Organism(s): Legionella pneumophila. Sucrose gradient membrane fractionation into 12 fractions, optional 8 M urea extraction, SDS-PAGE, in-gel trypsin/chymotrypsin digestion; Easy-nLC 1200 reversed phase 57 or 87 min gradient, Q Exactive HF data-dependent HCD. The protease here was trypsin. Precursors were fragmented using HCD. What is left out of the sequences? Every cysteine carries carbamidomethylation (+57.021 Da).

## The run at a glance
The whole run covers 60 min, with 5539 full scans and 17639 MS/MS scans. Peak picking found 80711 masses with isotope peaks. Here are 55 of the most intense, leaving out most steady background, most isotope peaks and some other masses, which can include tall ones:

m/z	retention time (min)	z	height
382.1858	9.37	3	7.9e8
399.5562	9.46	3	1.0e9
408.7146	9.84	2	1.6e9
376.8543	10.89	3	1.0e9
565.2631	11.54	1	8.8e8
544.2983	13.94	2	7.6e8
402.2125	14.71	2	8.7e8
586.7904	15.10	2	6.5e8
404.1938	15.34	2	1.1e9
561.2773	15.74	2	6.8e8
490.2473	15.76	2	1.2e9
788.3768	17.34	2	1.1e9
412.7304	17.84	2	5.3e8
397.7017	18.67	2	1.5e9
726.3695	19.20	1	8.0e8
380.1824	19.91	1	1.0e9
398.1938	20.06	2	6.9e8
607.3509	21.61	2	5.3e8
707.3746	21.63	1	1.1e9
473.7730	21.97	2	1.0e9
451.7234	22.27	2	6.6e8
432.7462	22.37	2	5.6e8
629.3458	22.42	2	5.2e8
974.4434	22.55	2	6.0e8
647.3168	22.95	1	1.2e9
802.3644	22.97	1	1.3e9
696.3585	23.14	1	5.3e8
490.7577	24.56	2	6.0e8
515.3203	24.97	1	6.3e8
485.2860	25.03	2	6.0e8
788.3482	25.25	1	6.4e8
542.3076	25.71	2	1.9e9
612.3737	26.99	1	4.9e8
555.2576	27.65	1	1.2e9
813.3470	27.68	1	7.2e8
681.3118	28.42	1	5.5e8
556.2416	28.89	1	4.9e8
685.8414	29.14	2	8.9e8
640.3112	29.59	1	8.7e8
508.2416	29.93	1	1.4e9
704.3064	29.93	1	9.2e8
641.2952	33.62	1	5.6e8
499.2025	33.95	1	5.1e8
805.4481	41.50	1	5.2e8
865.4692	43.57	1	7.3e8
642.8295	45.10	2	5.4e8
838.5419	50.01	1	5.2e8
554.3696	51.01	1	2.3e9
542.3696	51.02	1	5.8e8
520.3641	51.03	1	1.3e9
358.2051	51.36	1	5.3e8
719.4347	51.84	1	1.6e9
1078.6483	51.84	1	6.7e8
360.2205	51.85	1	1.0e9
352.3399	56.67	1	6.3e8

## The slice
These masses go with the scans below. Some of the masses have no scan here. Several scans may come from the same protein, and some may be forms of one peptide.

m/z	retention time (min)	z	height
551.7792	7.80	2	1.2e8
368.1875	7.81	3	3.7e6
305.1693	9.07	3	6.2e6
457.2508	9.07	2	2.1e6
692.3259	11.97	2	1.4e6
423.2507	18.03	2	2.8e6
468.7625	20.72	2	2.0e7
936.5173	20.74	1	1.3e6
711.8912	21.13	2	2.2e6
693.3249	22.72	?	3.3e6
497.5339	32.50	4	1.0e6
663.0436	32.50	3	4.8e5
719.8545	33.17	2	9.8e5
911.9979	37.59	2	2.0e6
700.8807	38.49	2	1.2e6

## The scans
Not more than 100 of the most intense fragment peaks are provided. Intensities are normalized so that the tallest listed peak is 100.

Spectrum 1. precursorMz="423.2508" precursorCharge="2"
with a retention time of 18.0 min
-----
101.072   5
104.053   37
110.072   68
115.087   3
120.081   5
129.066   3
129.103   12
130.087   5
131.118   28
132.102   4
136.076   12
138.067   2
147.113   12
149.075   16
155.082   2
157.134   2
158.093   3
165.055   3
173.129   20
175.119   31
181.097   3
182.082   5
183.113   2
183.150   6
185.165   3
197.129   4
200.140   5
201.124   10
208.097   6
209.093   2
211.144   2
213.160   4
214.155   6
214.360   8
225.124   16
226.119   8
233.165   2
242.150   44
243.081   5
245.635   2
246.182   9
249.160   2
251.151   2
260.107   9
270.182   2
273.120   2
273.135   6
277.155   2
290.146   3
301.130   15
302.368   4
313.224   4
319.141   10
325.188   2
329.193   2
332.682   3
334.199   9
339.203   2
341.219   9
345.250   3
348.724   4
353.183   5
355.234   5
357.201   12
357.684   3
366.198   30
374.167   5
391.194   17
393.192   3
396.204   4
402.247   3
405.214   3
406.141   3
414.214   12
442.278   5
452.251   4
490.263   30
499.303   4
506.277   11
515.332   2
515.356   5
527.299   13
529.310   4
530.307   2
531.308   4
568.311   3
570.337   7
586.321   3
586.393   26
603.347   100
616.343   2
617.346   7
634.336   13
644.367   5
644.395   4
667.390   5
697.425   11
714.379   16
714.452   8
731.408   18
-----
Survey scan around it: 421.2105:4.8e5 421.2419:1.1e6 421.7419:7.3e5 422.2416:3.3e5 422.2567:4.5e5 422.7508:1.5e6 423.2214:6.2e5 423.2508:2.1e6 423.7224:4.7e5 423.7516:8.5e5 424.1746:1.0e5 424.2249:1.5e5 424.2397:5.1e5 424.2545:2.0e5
Candidate: MQAGLVVK
Estimated probability: 85%
From: Tol-Pal system protein TolQ (tolQ, A0A2S6ERX1)
Assigned peaks:
| m/z | ion |
|---|---|
| 101.07 | immonium Q |
| 104.05 | immonium M |
| 129.10 | y1-H2O |
| 130.09 | y1-NH3 |
| 147.11 | y1 |
| 243.08 | b2-NH3 |
| 246.18 | y2 |
| 260.11 | b2 |
| 345.25 | y3 |
| 515.36 | y5 |
| 586.39 | y6 |
| 697.43 | y7-NH3 |
| 714.45 | y7 |

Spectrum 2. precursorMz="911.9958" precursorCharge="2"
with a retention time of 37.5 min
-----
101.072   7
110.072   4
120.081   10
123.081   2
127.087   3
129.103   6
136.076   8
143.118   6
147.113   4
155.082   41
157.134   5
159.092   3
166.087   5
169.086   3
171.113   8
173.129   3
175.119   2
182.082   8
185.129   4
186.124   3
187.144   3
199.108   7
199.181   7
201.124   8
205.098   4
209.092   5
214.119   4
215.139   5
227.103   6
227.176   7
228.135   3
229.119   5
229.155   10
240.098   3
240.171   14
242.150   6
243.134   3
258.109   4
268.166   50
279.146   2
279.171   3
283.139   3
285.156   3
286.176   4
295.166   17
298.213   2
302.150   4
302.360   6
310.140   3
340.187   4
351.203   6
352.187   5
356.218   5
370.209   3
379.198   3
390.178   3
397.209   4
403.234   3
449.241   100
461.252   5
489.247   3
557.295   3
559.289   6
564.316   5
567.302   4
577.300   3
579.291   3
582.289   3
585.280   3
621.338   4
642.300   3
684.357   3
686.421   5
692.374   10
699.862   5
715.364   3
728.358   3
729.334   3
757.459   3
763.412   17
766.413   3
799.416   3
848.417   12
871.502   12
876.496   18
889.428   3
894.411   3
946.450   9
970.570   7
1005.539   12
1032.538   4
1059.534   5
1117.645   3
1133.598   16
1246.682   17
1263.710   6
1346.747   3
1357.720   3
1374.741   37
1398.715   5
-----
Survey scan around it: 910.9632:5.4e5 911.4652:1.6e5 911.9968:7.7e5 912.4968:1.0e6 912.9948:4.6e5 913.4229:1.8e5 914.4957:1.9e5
Candidate: AILEHGAAIEQLQPGLY
Estimated probability: 99%
From: Uncharacterized protein (Q8RNQ1)
Assigned peaks:
| m/z | ion |
|---|---|
| 101.07 | immonium Q |
| 110.07 | immonium H |
| 127.09 | int PG-CO |
| 136.08 | immonium Y |
| 143.12 | int GL-CO |
| 155.08 | int PG |
| 157.13 | a2 |
| 171.11 | int GL |
| 182.08 | y1 |
| 185.13 | b2 |
| 199.18 | int IL-CO |
| 215.14 | int LE-CO |
| 227.18 | int IL |
| 240.10 | int EQ-H2O |
| 242.15 | int QL |
| 243.13 | int LE |
| 258.11 | int EQ |
| 268.17 | int PGL |
| 283.14 | int QPG |
| 295.17 | y2 |
| 298.21 | b3 |
| 352.19 | y3 |
| 356.22 | int ILE |
| 370.21 | int QLQ |
| 449.24 | y4 |
| 564.32 | b5 |
| 567.30 | b11^2 |
| 577.30 | y5 |
| 621.34 | b6 |
| 692.37 | b7 |
| 763.41 | b8 |
| 876.50 | b9 |
| 1005.54 | b10 |
| 1133.60 | b11 |
| 1246.68 | b12 |
| 1346.75 | a13 |
| 1357.72 | b13-NH3 |
| 1374.74 | b13 |

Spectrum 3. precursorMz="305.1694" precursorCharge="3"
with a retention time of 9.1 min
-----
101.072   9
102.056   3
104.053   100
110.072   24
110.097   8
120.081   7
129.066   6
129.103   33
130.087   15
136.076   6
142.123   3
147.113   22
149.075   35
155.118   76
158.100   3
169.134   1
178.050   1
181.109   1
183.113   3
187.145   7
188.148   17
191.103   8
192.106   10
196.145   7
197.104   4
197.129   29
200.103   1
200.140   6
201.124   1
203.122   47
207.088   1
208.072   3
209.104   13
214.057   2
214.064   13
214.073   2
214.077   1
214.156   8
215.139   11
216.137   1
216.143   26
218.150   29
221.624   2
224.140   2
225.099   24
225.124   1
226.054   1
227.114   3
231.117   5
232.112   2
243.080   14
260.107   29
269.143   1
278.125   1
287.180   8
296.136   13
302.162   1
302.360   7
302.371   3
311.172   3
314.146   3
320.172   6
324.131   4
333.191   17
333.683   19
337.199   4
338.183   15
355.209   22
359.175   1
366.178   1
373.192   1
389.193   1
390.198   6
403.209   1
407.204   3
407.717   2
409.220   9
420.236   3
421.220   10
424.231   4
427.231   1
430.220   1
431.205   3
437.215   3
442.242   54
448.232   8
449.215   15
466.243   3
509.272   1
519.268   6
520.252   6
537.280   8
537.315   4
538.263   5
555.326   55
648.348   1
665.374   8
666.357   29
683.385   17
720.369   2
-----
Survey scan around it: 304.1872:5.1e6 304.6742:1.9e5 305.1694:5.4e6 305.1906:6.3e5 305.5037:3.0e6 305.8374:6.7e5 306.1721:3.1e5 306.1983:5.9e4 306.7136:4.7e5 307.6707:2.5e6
Candidate: VMQISHAK
Estimated probability: 99%
From: Tol-Pal system protein TolQ (tolQ, A0A2S6ERX1)
Assigned peaks:
| m/z | ion |
|---|---|
| 101.07 | immonium Q |
| 104.05 | immonium M |
| 110.07 | immonium H |
| 129.10 | y1-H2O |
| 130.09 | y1-NH3 |
| 147.11 | y1 |
| 181.11 | int HA-CO |
| 197.10 | int SH-CO |
| 200.14 | y2-H2O |
| 201.12 | y2-NH3 |
| 203.12 | a2 |
| 207.09 | int SH-H2O |
| 209.10 | int HA |
| 218.15 | y2 |
| 221.62 | y4^2 |
| 225.10 | int SH |
| 231.12 | b2 |
| 232.11 | int MQ-CO |
| 260.11 | int MQ |
| 278.13 | int SHA-H2O |
| 296.14 | int SHA |
| 333.19 | y6-H2O^2 |
| 333.68 | y6-NH3^2 |
| 337.20 | y3-H2O |
| 338.18 | y3-NH3 |
| 355.21 | y3 |
| 359.18 | b3 |
| 373.19 | int MQI |
| 407.72 | y7^2 |
| 409.22 | int ISHA |
| 424.23 | y4-H2O |
| 442.24 | y4 |
| 466.24 | int QISH |
| 537.32 | y5-H2O |
| 555.33 | y5 |
| 665.37 | y6-H2O |
| 666.36 | y6-NH3 |
| 683.39 | y6 |

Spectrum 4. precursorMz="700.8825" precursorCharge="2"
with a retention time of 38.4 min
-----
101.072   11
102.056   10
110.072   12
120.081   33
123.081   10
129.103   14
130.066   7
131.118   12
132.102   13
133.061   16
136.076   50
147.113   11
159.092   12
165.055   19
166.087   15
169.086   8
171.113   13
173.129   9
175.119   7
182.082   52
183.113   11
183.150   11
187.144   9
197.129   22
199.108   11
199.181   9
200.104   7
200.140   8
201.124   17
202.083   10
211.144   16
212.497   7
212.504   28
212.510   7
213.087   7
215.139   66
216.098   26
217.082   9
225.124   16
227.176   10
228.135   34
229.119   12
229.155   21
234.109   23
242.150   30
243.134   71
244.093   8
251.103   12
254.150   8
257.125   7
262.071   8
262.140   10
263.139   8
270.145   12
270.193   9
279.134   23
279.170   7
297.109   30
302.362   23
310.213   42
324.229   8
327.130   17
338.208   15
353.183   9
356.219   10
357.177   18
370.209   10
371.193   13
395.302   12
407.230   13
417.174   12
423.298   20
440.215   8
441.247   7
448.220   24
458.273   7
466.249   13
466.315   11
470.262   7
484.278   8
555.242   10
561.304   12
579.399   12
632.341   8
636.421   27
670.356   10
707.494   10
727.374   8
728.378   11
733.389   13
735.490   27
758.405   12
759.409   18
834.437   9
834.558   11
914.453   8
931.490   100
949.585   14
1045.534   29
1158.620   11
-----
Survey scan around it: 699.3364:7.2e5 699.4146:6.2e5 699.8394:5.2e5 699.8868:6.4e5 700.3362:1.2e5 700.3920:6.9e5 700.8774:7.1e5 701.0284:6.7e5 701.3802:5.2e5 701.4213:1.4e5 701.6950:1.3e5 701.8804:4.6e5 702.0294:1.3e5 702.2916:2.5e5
Candidate: ELLNPTTAIWDK
Estimated probability: 90%
From: Uncharacterized protein (Q8RNQ1)
Assigned peaks:
| m/z | ion |
|---|---|
| 102.06 | a1 |
| 129.10 | y1-H2O |
| 147.11 | y1 |
| 159.09 | immonium W |
| 215.14 | a2 |
| 225.12 | b2-H2O |
| 243.13 | b2 |
| 262.14 | y2 |
| 338.21 | b3-H2O |
| 356.22 | b3 |
| 371.19 | int PTTA |
| 448.22 | y3 |
| 466.25 | y8^2 |
| 470.26 | b4 |
| 484.28 | int PTTAI |
| 561.30 | y4 |
| 632.34 | y5 |
| 670.36 | int PTTAIW |
| 733.39 | y6 |
| 834.44 | y7 |
| 931.49 | y8 |
| 1045.53 | y9 |
| 1158.62 | y10 |

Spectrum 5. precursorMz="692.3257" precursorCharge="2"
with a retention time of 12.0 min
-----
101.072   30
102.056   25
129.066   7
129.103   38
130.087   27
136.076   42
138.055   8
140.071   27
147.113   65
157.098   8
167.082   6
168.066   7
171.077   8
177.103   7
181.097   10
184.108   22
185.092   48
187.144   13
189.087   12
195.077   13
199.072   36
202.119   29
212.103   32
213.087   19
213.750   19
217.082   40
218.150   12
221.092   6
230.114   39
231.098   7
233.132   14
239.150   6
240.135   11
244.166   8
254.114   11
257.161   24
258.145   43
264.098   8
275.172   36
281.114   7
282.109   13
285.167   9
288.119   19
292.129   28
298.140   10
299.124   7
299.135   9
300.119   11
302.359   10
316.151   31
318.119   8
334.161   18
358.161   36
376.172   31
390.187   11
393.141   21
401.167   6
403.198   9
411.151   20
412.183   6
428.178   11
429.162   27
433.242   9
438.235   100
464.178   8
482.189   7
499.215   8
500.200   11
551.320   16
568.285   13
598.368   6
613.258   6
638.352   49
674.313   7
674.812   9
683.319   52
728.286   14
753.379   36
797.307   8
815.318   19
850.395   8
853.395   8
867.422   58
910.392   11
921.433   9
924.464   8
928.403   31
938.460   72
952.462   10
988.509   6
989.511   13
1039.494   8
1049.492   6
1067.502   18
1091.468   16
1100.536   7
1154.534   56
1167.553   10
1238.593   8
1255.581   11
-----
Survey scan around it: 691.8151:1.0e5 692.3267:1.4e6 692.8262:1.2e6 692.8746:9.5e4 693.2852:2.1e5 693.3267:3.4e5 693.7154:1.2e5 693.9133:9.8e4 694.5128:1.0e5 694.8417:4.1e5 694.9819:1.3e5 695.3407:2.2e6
Candidate: QTSEANDSIYQK
Estimated probability: 99%
From: Uncharacterized protein (Q8RNQ1)
Assigned peaks:
| m/z | ion |
|---|---|
| 101.07 | a1 |
| 102.06 | immonium E |
| 129.10 | y1-H2O |
| 130.09 | y1-NH3 |
| 136.08 | immonium Y |
| 147.11 | y1 |
| 171.08 | int TS-H2O |
| 189.09 | int TS |
| 199.07 | int SE-H2O |
| 202.12 | a2 |
| 212.10 | b2-H2O |
| 213.09 | b2-NH3 |
| 217.08 | int SE |
| 230.11 | b2 |
| 257.16 | y2-H2O |
| 258.15 | y2-NH3 |
| 275.17 | y2 |
| 288.12 | int SEA |
| 292.13 | int YQ |
| 298.14 | int DSI-H2O |
| 299.14 | b3-H2O |
| 300.12 | b3-NH3 |
| 316.15 | int DSI |
| 428.18 | b4-H2O |
| 429.16 | b4-NH3 |
| 438.24 | y3 |
| 499.22 | b5-H2O |
| 500.20 | b5-NH3 |
| 551.32 | y4 |
| 613.26 | b6-H2O |
| 638.35 | y5 |
| 683.32 | precursor-H2O^2 |
| 728.29 | b7-H2O |
| 753.38 | y6 |
| 815.32 | b8-H2O |
| 850.40 | y7-NH3 |
| 867.42 | y7 |
| 921.43 | y8-NH3 |
| 928.40 | b9-H2O |
| 938.46 | y8 |
| 1049.49 | y9-H2O |
| 1067.50 | y9 |
| 1091.47 | b10-H2O |
| 1154.53 | y10 |
| 1255.58 | y11 |

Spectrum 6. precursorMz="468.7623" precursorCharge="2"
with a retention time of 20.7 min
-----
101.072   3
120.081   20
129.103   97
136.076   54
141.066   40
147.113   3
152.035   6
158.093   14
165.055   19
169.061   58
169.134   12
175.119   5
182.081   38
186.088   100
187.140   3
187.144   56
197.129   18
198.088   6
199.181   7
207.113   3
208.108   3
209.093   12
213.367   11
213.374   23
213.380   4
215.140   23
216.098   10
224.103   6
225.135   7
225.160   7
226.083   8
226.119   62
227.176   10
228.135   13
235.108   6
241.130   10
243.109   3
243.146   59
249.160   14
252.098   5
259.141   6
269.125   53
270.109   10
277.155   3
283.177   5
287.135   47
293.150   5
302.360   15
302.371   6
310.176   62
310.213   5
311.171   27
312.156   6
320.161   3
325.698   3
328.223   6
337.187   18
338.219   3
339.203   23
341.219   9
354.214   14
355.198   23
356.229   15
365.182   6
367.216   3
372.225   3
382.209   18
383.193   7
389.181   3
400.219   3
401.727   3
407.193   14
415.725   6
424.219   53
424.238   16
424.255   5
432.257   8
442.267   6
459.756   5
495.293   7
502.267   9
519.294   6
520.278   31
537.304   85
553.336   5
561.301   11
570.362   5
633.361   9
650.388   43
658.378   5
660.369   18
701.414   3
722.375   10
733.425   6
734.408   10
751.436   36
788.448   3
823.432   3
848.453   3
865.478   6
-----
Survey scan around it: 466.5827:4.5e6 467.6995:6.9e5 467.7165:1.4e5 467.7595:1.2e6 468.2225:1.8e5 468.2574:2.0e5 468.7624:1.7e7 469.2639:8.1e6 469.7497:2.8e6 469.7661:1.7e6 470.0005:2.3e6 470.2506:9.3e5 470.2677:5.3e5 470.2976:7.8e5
Candidate: ANTLLNKY
Estimated probability: 99%
From: Tol-Pal system protein TolQ (tolQ, A0A2S6ERX1)
Assigned peaks:
| m/z | ion |
|---|---|
| 136.08 | immonium Y |
| 158.09 | a2 |
| 169.06 | b2-NH3 |
| 182.08 | y1 |
| 186.09 | b2 |
| 187.14 | int TL-CO |
| 197.13 | int TL-H2O |
| 198.09 | int NT-H2O |
| 199.18 | int LL-CO |
| 215.14 | int TL |
| 216.10 | int NT |
| 227.18 | int LL |
| 228.14 | int LN |
| 243.15 | int NK |
| 259.14 | a3 |
| 269.13 | b3-H2O |
| 270.11 | b3-NH3 |
| 287.14 | b3 |
| 293.15 | y2-NH3 |
| 310.18 | y2 |
| 310.21 | int TLL-H2O |
| 325.70 | y5^2 |
| 328.22 | int TLL |
| 341.22 | int LLN |
| 356.23 | int LNK |
| 367.22 | y6-H2O^2 |
| 372.23 | a4 |
| 382.21 | b4-H2O |
| 383.19 | b4-NH3 |
| 400.22 | b4 |
| 407.19 | y3-NH3 |
| 424.22 | y3 |
| 424.24 | y7-H2O^2 |
| 442.27 | int NTLL |
| 459.76 | precursor-H2O^2 |
| 495.29 | b5-H2O |
| 519.29 | y4-H2O |
| 520.28 | y4-NH3 |
| 537.30 | y4 |
| 633.36 | y5-NH3 |
| 650.39 | y5 |
| 733.43 | y6-H2O |
| 734.41 | y6-NH3 |
| 751.44 | y6 |
| 848.45 | y7-NH3 |
| 865.48 | y7 |

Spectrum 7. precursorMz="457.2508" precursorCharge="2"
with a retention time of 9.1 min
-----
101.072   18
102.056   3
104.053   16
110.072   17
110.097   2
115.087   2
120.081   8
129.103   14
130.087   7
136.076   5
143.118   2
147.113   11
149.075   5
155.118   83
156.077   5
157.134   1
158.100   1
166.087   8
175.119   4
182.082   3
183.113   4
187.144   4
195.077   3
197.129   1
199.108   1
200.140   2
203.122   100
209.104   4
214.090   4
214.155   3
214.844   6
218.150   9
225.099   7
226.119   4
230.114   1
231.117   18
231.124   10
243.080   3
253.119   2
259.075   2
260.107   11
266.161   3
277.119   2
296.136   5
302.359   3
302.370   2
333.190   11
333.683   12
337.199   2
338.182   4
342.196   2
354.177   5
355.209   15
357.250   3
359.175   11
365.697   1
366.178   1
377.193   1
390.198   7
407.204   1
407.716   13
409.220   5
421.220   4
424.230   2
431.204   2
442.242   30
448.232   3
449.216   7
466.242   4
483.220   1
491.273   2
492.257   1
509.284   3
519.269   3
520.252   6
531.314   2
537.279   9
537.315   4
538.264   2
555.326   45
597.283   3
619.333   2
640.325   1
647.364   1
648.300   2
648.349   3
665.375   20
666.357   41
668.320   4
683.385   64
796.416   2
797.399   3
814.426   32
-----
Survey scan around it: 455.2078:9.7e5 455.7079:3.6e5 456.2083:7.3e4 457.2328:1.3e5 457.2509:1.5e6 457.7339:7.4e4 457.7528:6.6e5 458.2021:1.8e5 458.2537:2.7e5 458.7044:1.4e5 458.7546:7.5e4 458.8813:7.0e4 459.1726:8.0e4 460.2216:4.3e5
The same neutral mass as scan 3, in a different charge state and at about the same time. Shared peaks include that scan's b3, y1, y2, y3, y4, y5, y6 and y7^2.
Candidate: VMQISHAK
Estimated probability: 99%
From: Tol-Pal system protein TolQ (tolQ, A0A2S6ERX1)
Assigned peaks:
| m/z | ion |
|---|---|
| 101.07 | immonium Q |
| 104.05 | immonium M |
| 110.07 | immonium H |
| 129.10 | y1-H2O |
| 130.09 | y1-NH3 |
| 147.11 | y1 |
| 200.14 | y2-H2O |
| 203.12 | a2 |
| 209.10 | int HA |
| 218.15 | y2 |
| 225.10 | int SH |
| 231.12 | b2 |
| 260.11 | int MQ |
| 296.14 | int SHA |
| 333.19 | y6-H2O^2 |
| 333.68 | y6-NH3^2 |
| 337.20 | y3-H2O |
| 338.18 | y3-NH3 |
| 342.20 | y6^2 |
| 355.21 | y3 |
| 359.18 | b3 |
| 407.72 | y7^2 |
| 409.22 | int ISHA |
| 424.23 | y4-H2O |
| 442.24 | y4 |
| 466.24 | int QISH |
| 537.32 | y5-H2O |
| 555.33 | y5 |
| 665.38 | y6-H2O |
| 666.36 | y6-NH3 |
| 683.39 | y6 |
| 796.42 | y7-H2O |
| 797.40 | y7-NH3 |
| 814.43 | y7 |

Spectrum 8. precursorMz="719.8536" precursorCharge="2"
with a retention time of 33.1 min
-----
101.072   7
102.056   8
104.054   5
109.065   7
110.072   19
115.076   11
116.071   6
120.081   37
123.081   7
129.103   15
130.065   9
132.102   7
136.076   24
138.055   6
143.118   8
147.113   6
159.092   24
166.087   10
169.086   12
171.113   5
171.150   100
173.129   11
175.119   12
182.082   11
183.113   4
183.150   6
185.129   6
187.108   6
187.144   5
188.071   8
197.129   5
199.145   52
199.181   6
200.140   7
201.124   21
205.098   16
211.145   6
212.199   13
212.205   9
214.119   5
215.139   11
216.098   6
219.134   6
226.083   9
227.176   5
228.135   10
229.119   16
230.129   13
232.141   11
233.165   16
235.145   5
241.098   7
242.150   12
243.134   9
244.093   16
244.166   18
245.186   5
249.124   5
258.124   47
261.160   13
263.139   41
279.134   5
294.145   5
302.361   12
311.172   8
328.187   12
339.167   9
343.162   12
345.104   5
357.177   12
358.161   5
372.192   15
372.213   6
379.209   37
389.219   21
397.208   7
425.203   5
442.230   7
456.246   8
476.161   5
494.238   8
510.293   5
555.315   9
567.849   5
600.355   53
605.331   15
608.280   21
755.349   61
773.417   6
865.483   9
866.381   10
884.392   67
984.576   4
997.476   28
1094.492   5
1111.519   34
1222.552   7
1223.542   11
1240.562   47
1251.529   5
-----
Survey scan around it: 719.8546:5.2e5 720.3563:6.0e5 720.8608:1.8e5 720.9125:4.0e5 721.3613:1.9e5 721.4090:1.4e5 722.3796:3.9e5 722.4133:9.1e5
Candidate: VVENLEFNDFGR
Estimated probability: 99%
From: Malate dehydrogenase (mdh, Q5ZT13)
Assigned peaks:
| m/z | ion |
|---|---|
| 102.06 | immonium E |
| 120.08 | immonium F |
| 171.15 | a2 |
| 175.12 | y1 |
| 199.15 | b2 |
| 200.14 | int NL-CO |
| 201.12 | int VE-CO |
| 205.10 | int FG |
| 215.14 | int LE-CO |
| 216.10 | int EN-CO |
| 226.08 | int EN-H2O |
| 228.14 | int NL |
| 229.12 | int VE |
| 232.14 | y2 |
| 243.13 | int LE |
| 244.09 | int EN |
| 328.19 | b3 |
| 339.17 | int ENL-H2O |
| 343.16 | int VEN |
| 357.18 | int ENL |
| 379.21 | y3 |
| 425.20 | b4-NH3 |
| 442.23 | b4 |
| 456.25 | int VENL |
| 494.24 | y4 |
| 555.32 | b5 |
| 608.28 | y5 |
| 755.35 | y6 |
| 866.38 | y7-H2O |
| 884.39 | y7 |
| 997.48 | y8 |
| 1094.49 | y9-NH3 |
| 1111.52 | y9 |
| 1222.55 | y10-H2O |
| 1223.54 | y10-NH3 |
| 1240.56 | y10 |

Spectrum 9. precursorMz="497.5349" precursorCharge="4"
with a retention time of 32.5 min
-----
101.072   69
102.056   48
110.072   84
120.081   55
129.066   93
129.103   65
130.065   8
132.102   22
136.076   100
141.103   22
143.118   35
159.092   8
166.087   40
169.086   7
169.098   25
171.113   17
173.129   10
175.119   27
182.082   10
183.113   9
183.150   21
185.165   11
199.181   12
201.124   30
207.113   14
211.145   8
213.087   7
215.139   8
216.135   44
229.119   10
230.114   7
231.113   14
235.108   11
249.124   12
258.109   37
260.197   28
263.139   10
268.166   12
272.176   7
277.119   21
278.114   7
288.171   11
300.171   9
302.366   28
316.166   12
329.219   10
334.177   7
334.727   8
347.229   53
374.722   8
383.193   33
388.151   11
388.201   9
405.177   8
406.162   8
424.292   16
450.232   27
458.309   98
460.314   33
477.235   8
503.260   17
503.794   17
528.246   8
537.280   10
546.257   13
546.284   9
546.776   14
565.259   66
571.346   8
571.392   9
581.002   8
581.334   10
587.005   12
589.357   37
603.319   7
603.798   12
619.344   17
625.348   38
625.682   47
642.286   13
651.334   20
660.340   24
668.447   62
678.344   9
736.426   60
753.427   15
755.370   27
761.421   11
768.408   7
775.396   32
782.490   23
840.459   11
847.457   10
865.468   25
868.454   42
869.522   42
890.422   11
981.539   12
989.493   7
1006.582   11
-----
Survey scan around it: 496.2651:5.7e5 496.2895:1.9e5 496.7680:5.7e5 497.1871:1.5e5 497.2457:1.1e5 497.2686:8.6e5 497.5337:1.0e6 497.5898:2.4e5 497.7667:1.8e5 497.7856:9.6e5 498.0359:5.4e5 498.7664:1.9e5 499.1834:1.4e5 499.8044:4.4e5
Candidate: IDGRPDTIIHSNPIGLIR
Estimated probability: 99%
From: Ubiquinone biosynthesis accessory factor UbiJ (ubiJ, A0AAN5PFX0)
Assigned peaks:
| m/z | ion |
|---|---|
| 110.07 | immonium H |
| 175.12 | y1 |
| 201.12 | a2 |
| 229.12 | b2 |
| 268.17 | int PIG |
| 334.73 | y6^2 |
| 458.31 | y4 |
| 503.79 | y9^2 |
| 571.39 | y5 |
| 587.01 | y16^3 |
| 603.32 | b11^2 |
| 625.35 | y17^3 |
| 625.68 | y17^3+i |
| 651.33 | b12-H2O^2 |
| 660.34 | b12^2 |
| 668.45 | y6 |
| 755.37 | b7 |
| 782.49 | y7 |
| 840.46 | a8 |
| 868.45 | b8 |
| 869.52 | y8 |
| 981.54 | b9 |
| 1006.58 | y9 |

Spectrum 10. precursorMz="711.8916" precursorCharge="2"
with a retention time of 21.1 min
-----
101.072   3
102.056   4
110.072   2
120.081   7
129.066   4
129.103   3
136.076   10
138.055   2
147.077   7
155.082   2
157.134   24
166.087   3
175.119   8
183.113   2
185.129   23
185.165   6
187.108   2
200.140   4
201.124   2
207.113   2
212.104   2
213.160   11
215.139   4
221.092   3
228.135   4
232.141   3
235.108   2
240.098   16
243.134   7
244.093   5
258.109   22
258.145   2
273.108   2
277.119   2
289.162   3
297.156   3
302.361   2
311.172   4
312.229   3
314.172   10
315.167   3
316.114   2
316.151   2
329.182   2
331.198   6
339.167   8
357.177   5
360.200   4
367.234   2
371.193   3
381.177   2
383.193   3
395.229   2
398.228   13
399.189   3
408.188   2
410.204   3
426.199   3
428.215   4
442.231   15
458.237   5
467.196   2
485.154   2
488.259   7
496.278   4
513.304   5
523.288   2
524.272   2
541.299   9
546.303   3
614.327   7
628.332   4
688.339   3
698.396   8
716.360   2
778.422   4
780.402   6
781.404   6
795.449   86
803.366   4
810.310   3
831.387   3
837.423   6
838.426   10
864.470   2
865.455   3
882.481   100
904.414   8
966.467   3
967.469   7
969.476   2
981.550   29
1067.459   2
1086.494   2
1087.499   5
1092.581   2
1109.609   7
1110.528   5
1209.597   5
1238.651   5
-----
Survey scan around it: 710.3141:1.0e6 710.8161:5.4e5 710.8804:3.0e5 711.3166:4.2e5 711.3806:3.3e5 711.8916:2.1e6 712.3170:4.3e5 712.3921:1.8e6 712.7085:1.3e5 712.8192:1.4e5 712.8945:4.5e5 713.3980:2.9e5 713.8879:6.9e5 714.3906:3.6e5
Candidate: AIEQVSPPIQANR
Estimated probability: 99%
From: Uncharacterized protein (Q8RNQ1)
Assigned peaks:
| m/z | ion |
|---|---|
| 101.07 | immonium Q |
| 102.06 | immonium E |
| 157.13 | a2 |
| 175.12 | y1 |
| 185.13 | b2 |
| 187.11 | int VS |
| 200.14 | int QV-CO |
| 215.14 | int IE-CO |
| 228.14 | int QV |
| 240.10 | int EQ-H2O |
| 243.13 | int IE |
| 258.11 | int EQ |
| 289.16 | y2 |
| 297.16 | int QVS-H2O |
| 314.17 | b3 |
| 315.17 | int QVS |
| 339.17 | int EQV-H2O |
| 357.18 | int EQV |
| 360.20 | y3 |
| 371.19 | int IEQ |
| 395.23 | int SPPI |
| 398.23 | y7^2 |
| 442.23 | b4 |
| 488.26 | y4 |
| 513.30 | a5 |
| 523.29 | b5-H2O |
| 524.27 | b5-NH3 |
| 541.30 | b5 |
| 546.30 | y10-H2O^2 |
| 628.33 | b6 |
| 698.40 | y6 |
| 778.42 | y7-NH3 |
| 795.45 | y7 |
| 864.47 | y8-H2O |
| 865.46 | y8-NH3 |
| 882.48 | y8 |
| 981.55 | y9 |
| 1092.58 | y10-NH3 |
| 1109.61 | y10 |
| 1238.65 | y11 |

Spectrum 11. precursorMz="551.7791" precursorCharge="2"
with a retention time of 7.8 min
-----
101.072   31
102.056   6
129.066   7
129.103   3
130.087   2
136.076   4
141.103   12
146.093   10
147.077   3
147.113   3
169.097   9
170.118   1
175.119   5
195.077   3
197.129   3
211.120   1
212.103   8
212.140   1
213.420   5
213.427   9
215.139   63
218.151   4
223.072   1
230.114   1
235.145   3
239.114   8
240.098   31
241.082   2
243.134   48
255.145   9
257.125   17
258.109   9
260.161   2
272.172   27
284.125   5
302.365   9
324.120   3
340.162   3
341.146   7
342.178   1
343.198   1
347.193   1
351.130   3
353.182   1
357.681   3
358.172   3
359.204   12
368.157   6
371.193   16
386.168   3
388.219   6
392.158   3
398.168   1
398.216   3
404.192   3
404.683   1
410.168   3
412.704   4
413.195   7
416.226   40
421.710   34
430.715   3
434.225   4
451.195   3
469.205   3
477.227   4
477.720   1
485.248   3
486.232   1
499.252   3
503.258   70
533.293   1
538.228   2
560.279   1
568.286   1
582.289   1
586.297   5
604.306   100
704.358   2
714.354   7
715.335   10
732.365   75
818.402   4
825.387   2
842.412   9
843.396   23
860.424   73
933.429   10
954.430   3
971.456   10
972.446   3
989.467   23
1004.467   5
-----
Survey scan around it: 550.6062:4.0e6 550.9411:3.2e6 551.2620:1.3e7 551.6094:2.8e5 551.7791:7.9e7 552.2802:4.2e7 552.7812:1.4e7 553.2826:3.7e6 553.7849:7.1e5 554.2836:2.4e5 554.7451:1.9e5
Candidate: IEQQTSGSPR
Estimated probability: 99%
From: Tol-Pal system protein TolQ (tolQ, A0A2S6ERX1)
Assigned peaks:
| m/z | ion |
|---|---|
| 101.07 | immonium Q |
| 102.06 | immonium E |
| 175.12 | y1 |
| 212.10 | int QT-H2O |
| 215.14 | a2 |
| 230.11 | int QT |
| 240.10 | int EQ-H2O |
| 243.13 | b2 |
| 255.15 | y2-NH3 |
| 257.13 | int QQ |
| 258.11 | int EQ |
| 272.17 | y2 |
| 342.18 | y3-NH3 |
| 343.20 | a3 |
| 353.18 | b3-H2O |
| 357.68 | y7-H2O^2 |
| 358.17 | y7-NH3^2 |
| 359.20 | y3 |
| 368.16 | int EQQ-H2O |
| 371.19 | b3 |
| 386.17 | int EQQ |
| 398.22 | y4-H2O |
| 416.23 | y4 |
| 421.71 | y8-H2O^2 |
| 430.72 | y8^2 |
| 485.25 | y5-H2O |
| 486.23 | y5-NH3 |
| 499.25 | b4 |
| 503.26 | y5 |
| 582.29 | b5-H2O |
| 586.30 | y6-H2O |
| 604.31 | y6 |
| 714.35 | y7-H2O |
| 715.34 | y7-NH3 |
| 732.37 | y7 |
| 842.41 | y8-H2O |
| 843.40 | y8-NH3 |
| 860.42 | y8 |
| 971.46 | y9-H2O |
| 972.45 | y9-NH3 |
| 989.47 | y9 |

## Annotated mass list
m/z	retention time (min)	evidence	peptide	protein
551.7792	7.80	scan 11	IEQQTSGSPR	tolQ
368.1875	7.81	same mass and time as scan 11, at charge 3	IEQQTSGSPR	tolQ
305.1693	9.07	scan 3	VMQISHAK	tolQ
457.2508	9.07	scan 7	VMQISHAK	tolQ
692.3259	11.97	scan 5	QTSEANDSIYQK	Uncharacterized protein (Q8RNQ1)
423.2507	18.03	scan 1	MQAGLVVK	tolQ
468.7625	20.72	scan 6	ANTLLNKY	tolQ
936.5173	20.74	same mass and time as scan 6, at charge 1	ANTLLNKY	tolQ
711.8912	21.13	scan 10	AIEQVSPPIQANR	Uncharacterized protein (Q8RNQ1)
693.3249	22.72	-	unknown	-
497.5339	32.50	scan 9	IDGRPDTIIHSNPIGLIR	ubiJ
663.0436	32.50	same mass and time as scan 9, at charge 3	IDGRPDTIIHSNPIGLIR	ubiJ
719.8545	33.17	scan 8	VVENLEFNDFGR	mdh
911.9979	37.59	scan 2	AILEHGAAIEQLQPGLY	Uncharacterized protein (Q8RNQ1)
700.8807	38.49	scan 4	ELLNPTTAIWDK	Uncharacterized protein (Q8RNQ1)

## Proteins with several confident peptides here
- Scans 1, 3, 6, 7 and 11: 4 peptides of Tol-Pal system protein TolQ (tolQ, A0A2S6ERX1). These scans cover residues 17-24, 113-120, 201-208 and 219-228 of its 229 residues.
- Scans 2, 4, 5 and 10: 4 peptides of Uncharacterized protein (Q8RNQ1). These scans cover residues 246-257, 388-404, 448-459 and 500-512 of its 559 residues.